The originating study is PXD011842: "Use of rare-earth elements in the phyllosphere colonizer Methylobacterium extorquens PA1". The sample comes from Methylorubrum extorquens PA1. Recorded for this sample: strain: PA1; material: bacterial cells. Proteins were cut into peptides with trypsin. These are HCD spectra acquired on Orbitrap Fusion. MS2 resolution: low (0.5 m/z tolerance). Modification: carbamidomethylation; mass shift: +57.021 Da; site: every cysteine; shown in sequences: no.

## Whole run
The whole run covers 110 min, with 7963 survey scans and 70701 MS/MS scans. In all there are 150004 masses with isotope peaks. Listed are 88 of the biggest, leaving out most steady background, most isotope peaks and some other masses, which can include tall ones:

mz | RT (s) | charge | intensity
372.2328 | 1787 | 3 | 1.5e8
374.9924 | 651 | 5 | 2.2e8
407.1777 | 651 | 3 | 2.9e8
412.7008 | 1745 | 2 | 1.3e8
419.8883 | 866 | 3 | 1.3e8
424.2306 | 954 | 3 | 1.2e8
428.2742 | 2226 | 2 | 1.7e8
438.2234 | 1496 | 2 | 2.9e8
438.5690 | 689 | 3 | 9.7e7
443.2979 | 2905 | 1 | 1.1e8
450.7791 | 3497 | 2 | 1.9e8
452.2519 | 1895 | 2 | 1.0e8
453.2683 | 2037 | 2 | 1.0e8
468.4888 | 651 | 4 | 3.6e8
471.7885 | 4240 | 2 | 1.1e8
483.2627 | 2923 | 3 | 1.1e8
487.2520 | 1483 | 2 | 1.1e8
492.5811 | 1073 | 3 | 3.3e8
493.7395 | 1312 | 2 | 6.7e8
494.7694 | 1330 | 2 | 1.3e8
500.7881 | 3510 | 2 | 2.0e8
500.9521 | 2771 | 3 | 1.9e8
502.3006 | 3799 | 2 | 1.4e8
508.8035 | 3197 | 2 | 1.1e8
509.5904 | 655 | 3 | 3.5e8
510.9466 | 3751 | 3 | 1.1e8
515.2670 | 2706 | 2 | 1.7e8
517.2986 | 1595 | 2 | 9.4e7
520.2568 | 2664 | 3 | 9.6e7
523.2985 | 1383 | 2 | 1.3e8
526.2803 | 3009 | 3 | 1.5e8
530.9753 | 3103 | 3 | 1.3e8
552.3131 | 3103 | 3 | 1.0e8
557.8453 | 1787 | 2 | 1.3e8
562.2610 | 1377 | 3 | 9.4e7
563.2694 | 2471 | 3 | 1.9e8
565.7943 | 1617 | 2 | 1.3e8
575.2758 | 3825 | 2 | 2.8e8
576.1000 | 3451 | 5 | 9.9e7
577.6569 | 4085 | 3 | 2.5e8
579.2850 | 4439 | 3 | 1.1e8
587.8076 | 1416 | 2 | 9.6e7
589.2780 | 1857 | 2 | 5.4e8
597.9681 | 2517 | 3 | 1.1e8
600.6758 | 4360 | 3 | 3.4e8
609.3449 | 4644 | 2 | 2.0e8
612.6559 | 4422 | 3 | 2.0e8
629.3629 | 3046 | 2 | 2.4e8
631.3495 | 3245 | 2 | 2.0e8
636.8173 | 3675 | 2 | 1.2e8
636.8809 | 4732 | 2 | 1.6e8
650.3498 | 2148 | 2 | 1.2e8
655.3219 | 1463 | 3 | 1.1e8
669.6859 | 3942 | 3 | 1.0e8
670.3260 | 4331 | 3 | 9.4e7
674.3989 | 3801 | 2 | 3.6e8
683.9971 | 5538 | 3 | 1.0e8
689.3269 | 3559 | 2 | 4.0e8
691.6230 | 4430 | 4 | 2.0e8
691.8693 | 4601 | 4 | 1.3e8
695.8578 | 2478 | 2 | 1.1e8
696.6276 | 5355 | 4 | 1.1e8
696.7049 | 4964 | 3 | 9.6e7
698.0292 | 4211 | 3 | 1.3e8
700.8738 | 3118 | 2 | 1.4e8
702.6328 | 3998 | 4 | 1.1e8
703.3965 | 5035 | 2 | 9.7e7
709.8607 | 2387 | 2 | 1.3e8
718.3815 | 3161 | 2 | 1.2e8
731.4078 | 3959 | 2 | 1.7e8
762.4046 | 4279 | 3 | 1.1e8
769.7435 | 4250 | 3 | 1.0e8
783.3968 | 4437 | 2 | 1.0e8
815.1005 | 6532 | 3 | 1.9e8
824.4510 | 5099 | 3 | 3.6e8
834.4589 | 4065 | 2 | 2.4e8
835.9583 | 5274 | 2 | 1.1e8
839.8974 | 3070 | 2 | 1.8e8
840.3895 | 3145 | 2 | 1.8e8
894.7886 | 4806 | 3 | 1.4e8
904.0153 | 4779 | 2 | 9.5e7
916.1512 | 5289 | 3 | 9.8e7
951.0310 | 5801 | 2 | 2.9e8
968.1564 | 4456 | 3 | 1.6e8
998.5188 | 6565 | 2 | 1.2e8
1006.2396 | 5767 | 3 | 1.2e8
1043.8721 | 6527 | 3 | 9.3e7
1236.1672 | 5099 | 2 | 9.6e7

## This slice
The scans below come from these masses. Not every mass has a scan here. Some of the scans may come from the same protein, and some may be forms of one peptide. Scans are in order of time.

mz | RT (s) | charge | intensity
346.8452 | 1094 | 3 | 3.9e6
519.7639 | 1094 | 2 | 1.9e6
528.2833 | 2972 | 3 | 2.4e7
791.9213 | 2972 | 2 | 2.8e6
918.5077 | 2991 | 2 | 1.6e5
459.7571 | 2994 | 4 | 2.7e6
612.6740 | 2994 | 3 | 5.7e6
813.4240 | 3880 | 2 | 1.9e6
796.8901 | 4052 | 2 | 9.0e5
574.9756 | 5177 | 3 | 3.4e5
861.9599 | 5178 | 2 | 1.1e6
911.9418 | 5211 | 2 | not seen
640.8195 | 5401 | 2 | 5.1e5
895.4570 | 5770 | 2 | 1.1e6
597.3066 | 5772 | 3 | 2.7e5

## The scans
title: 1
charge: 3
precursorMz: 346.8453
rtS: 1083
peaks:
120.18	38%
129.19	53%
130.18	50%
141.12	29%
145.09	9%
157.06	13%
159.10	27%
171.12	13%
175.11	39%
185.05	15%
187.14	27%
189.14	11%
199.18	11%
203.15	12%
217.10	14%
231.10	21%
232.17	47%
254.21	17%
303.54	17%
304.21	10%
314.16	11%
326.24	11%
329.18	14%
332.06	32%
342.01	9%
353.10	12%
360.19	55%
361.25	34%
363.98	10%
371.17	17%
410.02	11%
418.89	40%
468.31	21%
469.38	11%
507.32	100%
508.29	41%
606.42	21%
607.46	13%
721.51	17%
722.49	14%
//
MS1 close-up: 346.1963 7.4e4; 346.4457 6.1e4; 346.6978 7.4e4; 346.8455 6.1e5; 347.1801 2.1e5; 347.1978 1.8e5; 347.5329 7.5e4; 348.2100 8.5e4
Ion assignments: 175.11 = y_1, 232.17 = y_2, 360.19 = y_3, 507.32 = y_4, 254.21 = y_4++, 606.42 = y_5, 721.51 = y_6, 418.89 = y_7++, 203.15 = b_2, 217.10 = b_4++, 185.05 = b_2-H2O, 120.18 = imm. F, 508.29 = y_4 iso1
Putative peptide: TTDDVFKGR, very high

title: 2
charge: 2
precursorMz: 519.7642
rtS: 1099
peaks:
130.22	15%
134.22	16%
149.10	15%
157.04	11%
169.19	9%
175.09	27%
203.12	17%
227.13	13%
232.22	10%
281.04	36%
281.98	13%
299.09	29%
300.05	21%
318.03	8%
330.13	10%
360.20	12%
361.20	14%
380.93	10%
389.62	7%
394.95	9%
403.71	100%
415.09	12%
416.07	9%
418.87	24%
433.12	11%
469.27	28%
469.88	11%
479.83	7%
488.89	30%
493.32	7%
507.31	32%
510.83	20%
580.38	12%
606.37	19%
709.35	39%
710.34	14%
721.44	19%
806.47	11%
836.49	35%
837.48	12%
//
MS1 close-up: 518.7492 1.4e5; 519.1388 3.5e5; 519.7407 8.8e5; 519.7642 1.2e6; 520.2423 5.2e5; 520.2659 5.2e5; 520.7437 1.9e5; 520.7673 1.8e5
The same neutral mass as scan 1, in a different charge state and at about the same time. Shared peaks include scan 1's b_2, y_2, y_3, y_4, y_5, y_6 and y_7++.
Ion assignments: 232.22 = y_2, 360.20 = y_3, 507.31 = y_4, 606.37 = y_5, 721.44 = y_6, 361.20 = y_6++, 836.49 = y_7, 418.87 = y_7++, 469.27 = y_8++, 203.12 = b_2, 318.03 = b_3, 433.12 = b_4, 157.04 = y_1-H2O, 415.09 = b_4-H2O, 175.09 = y_1 or a_2, 510.83 = precursor-H2O++, 837.48 = y_7 iso1
Putative peptide: TTDDVFKGR, very high

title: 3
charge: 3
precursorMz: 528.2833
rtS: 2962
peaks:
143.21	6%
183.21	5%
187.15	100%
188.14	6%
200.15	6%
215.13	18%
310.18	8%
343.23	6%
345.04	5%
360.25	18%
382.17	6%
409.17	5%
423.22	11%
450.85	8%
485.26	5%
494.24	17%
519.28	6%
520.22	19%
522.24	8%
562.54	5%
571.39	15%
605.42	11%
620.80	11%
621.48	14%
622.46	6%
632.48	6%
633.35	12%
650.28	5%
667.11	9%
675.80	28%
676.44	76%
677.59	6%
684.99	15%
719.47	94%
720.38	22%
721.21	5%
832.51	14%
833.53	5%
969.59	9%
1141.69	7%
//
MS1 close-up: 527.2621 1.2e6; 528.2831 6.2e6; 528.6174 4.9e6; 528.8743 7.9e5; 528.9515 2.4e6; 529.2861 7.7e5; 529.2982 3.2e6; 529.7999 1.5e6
Ion assignments: 423.22 = y_3, 494.24 = y_4, 719.47 = y_6, 360.25 = y_6++, 832.51 = y_7, 969.59 = y_8, 485.26 = y_8++, 1141.69 = y_10, 571.39 = y_10++, 620.80 = y_11++, 684.99 = y_12++, 215.13 = b_2, 343.23 = b_3, 605.42 = y_5-NH3, 562.54 = y_10-H2O++, 675.80 = y_12-H2O++, 187.15 = a_2, 522.24 = precursor-H2O+++, 720.38 = y_6 iso1, 833.53 = y_7 iso1
Putative peptide: TIQVGDHLPQATFR, very high

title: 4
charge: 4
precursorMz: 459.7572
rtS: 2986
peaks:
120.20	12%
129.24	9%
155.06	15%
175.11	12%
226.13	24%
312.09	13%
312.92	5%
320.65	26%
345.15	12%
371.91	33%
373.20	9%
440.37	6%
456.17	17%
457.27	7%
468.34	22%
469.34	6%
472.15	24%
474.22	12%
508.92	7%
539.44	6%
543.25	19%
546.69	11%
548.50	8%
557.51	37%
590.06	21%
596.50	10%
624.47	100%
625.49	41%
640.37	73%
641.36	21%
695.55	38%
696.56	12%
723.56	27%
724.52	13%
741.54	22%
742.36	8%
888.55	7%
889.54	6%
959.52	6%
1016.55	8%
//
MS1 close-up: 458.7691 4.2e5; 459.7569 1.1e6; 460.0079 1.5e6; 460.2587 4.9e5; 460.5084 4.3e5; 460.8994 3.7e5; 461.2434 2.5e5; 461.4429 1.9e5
Ion assignments: 175.11 = y_1, 312.09 = y_2, 472.15 = y_3, 543.25 = y_4, 640.37 = y_5, 888.55 = y_7, 959.52 = y_8, 1016.55 = y_9, 508.92 = y_9++, 557.51 = y_10++, 371.91 = y_10+++, 468.34 = b_4, 624.47 = b_6, 723.56 = b_7, 590.06 = b_12-H2O++, 440.37 = a_4, 596.50 = a_6, 695.55 = a_7, 320.65 = y_8+++ or y_5++, 548.50 = b_11++ or y_10-H2O++, 741.54 = y_14++ or y_6, 120.20 = imm. F, 469.34 = b_4 iso1, 625.49 = b_6 iso1, 641.36 = y_5 iso1, 724.52 = b_7 iso1
Putative peptide: RVVLVGVPGAFTPACHR, very high

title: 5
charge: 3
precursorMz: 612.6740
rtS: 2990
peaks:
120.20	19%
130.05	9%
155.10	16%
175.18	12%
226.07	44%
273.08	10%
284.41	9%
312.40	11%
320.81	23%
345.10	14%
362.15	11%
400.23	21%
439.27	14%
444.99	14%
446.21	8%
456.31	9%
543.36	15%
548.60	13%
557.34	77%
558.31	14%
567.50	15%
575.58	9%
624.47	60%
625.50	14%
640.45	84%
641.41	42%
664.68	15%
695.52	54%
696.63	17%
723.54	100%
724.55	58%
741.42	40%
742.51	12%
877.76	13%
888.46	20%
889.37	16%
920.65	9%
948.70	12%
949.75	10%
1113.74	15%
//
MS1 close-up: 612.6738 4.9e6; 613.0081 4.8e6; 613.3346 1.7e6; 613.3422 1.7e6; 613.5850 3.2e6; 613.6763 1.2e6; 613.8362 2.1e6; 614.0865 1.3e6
Same neutral mass as scan 4, at another charge and at about the same time. The peaks in common include scan 4's b_6, b_7, y_1, y_4, y_5, y_7 and y_10++.
Ion assignments: 175.18 = y_1, 543.36 = y_4, 640.45 = y_5, 741.42 = y_6, 888.46 = y_7, 444.99 = y_7++, 1113.74 = y_10, 557.34 = y_10++, 567.50 = b_5, 284.41 = b_5++, 624.47 = b_6, 723.54 = b_7, 877.76 = b_9, 439.27 = b_9++, 948.70 = b_10, 548.60 = b_11++, 320.81 = y_5++ or y_8+++, 120.20 = imm. F, 625.50 = b_6 iso1, 641.41 = y_5 iso1, 724.55 = b_7 iso1, 742.51 = y_6 iso1
Putative peptide: RVVLVGVPGAFTPACHR, very high

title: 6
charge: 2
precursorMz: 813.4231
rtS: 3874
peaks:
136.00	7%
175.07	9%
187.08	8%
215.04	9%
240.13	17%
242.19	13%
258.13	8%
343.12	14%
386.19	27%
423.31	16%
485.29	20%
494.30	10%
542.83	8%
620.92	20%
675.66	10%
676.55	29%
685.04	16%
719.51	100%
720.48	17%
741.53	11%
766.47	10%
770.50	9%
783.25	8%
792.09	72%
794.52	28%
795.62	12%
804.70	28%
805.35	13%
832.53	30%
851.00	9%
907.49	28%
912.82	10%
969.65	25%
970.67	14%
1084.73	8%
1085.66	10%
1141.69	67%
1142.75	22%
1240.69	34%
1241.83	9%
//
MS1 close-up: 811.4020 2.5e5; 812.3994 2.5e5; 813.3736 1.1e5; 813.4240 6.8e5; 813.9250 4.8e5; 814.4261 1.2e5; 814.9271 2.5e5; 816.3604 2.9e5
Relative to scan 3, the neutral mass is about 43.00 Da heavier. The peaks in common include that scan's y_3, y_4, y_6, y_7, y_8, y_10, y_11++ and y_12++. Shifted by that mass: scan 3's b_2 to 258.13, b_3 to 386.19.
Ion assignments: 175.07 = y_1, 423.31 = y_3, 494.30 = y_4, 719.51 = y_6, 832.53 = y_7, 969.65 = y_8, 1084.73 = y_9, 542.83 = y_9++, 1141.69 = y_10, 1240.69 = y_11, 620.92 = y_11++, 685.04 = y_12++, 741.53 = y_13++, 258.13 = b_2, 386.19 = b_3, 485.29 = b_4, 794.52 = b_7, 907.49 = b_8, 240.13 = b_2-H2O, 766.47 = a_7, 804.70 = precursor-H2O++, 720.48 = y_6 iso1, 795.62 = b_7 iso1, 970.67 = y_8 iso1, 1142.75 = y_10 iso1, 1241.83 = y_11 iso1
Putative peptide: [Carbamyl]-TIQVGDHLPQATFR, high

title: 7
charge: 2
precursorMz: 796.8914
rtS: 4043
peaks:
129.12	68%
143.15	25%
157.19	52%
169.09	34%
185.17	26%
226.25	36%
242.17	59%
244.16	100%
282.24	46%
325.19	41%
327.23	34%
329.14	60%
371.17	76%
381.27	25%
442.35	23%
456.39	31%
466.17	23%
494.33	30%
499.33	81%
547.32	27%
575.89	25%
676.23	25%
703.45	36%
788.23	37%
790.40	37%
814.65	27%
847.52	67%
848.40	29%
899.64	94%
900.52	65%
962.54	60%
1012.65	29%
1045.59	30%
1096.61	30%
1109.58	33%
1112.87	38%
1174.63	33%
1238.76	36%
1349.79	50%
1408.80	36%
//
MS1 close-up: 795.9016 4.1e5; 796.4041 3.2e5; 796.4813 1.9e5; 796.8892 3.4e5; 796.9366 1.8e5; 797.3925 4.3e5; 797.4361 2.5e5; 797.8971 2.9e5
Ion assignments: 329.14 = y_3, 442.35 = y_4, 499.33 = y_5, 703.45 = y_7, 790.40 = y_8, 847.52 = y_9, 962.54 = y_10, 1109.58 = y_11, 1238.76 = y_12, 676.23 = y_13++, 1408.80 = y_14, 185.17 = b_2, 242.17 = b_3, 456.39 = a_5, 157.19 = a_2 or y_1-H2O, 788.23 = precursor-H2O++, 848.40 = y_9 iso1
Putative peptide: AIGLEM[Oxidation]DGSGFGLGPR, very high

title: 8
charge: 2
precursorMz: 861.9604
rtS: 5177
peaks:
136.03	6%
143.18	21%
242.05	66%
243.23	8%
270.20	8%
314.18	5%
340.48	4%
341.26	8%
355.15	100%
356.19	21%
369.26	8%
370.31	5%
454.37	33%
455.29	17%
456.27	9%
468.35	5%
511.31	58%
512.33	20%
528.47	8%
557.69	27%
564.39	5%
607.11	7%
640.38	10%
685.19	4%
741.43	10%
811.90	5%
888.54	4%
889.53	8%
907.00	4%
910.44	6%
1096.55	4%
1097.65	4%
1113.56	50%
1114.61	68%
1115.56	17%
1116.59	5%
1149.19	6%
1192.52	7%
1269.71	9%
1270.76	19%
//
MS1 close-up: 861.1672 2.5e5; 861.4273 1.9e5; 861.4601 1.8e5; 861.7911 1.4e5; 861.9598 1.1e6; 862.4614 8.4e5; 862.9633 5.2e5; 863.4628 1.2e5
Compared with scan 4, this peptide measures about 113.09 Da lighter. Shared peaks include scan 4's y_5, y_7 and y_10++. Moved by the same mass: that scan's b_4 to 355.15 (b_3 here), b_6 to 511.31 (b_5 here).
Ion assignments: 640.38 = y_5, 741.43 = y_6, 888.54 = y_7, 1113.56 = y_10, 557.69 = y_10++, 607.11 = y_11++, 1269.71 = y_12, 685.19 = y_13++, 143.18 = b_1, 242.05 = b_2, 355.15 = b_3, 454.37 = b_4, 511.31 = b_5, 1096.55 = y_10-NH3, 356.19 = b_3 iso1, 512.33 = b_5 iso1
Putative peptide: [Carbamyl]-VVLVGVPGAFTPACHR, high

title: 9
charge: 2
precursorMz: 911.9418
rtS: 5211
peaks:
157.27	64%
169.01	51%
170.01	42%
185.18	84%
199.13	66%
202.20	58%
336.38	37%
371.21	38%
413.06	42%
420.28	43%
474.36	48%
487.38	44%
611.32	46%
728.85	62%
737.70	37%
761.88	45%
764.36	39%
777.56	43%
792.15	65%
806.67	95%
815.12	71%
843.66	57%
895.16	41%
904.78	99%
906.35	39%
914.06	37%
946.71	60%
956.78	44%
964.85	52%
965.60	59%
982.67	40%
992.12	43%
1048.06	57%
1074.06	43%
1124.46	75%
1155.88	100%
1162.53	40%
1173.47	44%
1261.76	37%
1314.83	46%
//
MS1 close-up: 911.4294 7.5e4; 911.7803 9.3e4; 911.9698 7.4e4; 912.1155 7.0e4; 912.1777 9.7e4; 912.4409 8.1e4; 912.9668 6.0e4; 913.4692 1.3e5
Ion assignments: none
Putative peptide: unidentified

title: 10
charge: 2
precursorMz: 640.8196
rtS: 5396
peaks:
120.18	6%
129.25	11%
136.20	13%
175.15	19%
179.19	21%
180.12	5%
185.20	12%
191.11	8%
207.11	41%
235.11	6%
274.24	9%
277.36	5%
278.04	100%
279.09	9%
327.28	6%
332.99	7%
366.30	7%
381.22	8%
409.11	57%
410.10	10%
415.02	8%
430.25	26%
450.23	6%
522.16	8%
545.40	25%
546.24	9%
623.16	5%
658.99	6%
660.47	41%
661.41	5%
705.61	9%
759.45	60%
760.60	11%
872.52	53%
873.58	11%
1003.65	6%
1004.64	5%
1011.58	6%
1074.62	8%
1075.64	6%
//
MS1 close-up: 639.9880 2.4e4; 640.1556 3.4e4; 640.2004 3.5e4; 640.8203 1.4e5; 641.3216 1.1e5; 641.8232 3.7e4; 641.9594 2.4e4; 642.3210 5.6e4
Ion assignments: 175.15 = y_1, 274.24 = y_2, 430.25 = y_4, 545.40 = y_5, 660.47 = y_6, 759.45 = y_7, 872.52 = y_8, 1003.65 = y_9, 1074.62 = y_10, 207.11 = b_1, 278.04 = b_2, 409.11 = b_3, 522.16 = b_4, 179.19 = a_1, 381.22 = a_3, 136.20 = imm. Y, 410.10 = b_3 iso1, 546.24 = y_5 iso1, 661.41 = y_6 iso1, 760.60 = y_7 iso1, 873.58 = y_8 iso1, 1075.64 = y_10 iso1
Putative peptide: [Carbamyl]-YAMLVDDGVVR, high

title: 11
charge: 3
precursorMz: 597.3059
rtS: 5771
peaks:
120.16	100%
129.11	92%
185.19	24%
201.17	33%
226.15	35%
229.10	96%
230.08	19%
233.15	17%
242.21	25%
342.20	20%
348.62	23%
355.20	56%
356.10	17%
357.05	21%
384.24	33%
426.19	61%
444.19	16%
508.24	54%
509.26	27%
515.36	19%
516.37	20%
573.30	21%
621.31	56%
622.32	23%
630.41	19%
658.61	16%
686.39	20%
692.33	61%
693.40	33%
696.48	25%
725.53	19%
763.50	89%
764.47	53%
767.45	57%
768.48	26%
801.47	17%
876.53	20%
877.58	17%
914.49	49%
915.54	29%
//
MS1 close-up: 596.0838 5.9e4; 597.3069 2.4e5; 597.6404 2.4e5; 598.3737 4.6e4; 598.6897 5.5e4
Ion assignments: 508.24 = y_4, 621.31 = y_5, 692.33 = y_6, 763.50 = y_7, 876.53 = y_8, 229.10 = b_2, 342.20 = b_3, 696.48 = b_6, 767.45 = b_7, 914.49 = b_8, 201.17 = a_2, 120.16 = imm. F, 622.32 = y_5 iso1, 693.40 = y_6 iso1, 764.47 = y_7 iso1, 768.48 = b_7 iso1, 915.54 = b_8 iso1
Putative peptide: VEIPQEAFIAALKMDD, very high

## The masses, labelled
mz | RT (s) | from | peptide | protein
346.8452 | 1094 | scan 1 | TTDDVFKGR | Glutathione-dependent peroxiredoxin (A0A1S1P7G3)
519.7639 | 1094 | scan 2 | TTDDVFKGR | Glutathione-dependent peroxiredoxin (A0A1S1P7G3)
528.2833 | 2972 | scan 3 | TIQVGDHLPQATFR | Glutathione-dependent peroxiredoxin (A0A1S1P7G3)
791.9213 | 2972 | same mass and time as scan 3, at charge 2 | TIQVGDHLPQATFR | Glutathione-dependent peroxiredoxin (A0A1S1P7G3)
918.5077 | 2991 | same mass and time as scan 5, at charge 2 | RVVLVGVPGAFTPACHR | Glutathione-dependent peroxiredoxin (A0A1S1P7G3)
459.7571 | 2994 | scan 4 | RVVLVGVPGAFTPACHR | Glutathione-dependent peroxiredoxin (A0A1S1P7G3)
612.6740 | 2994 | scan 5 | RVVLVGVPGAFTPACHR | Glutathione-dependent peroxiredoxin (A0A1S1P7G3)
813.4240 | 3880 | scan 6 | [Carbamyl]-TIQVGDHLPQATFR | Glutathione-dependent peroxiredoxin (A0A1S1P7G3)
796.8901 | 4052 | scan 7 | AIGLEM[Oxidation]DGSGFGLGPR | Glutathione-dependent peroxiredoxin (A0A1S1P7G3)
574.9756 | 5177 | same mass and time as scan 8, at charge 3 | [Carbamyl]-VVLVGVPGAFTPACHR | Glutathione-dependent peroxiredoxin (A0A1S1P7G3)
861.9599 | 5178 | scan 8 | [Carbamyl]-VVLVGVPGAFTPACHR | Glutathione-dependent peroxiredoxin (A0A1S1P7G3)
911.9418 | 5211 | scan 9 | not assigned | -
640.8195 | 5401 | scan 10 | [Carbamyl]-YAMLVDDGVVR | Glutathione-dependent peroxiredoxin (A0A1S1P7G3)
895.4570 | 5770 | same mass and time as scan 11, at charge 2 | VEIPQEAFIAALKMDD | lepA
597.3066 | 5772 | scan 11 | VEIPQEAFIAALKMDD | lepA

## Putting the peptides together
- Scans 1, 2, 3, 4, 5, 6, 7, 8 and 10: 6 peptides of Glutathione-dependent peroxiredoxin (BK022_06825, A0A1S1P7G3, Methylorubrum extorquens). These scans cover residues 2-15, 26-51, 108-123 and 127-137 of its 160 residues.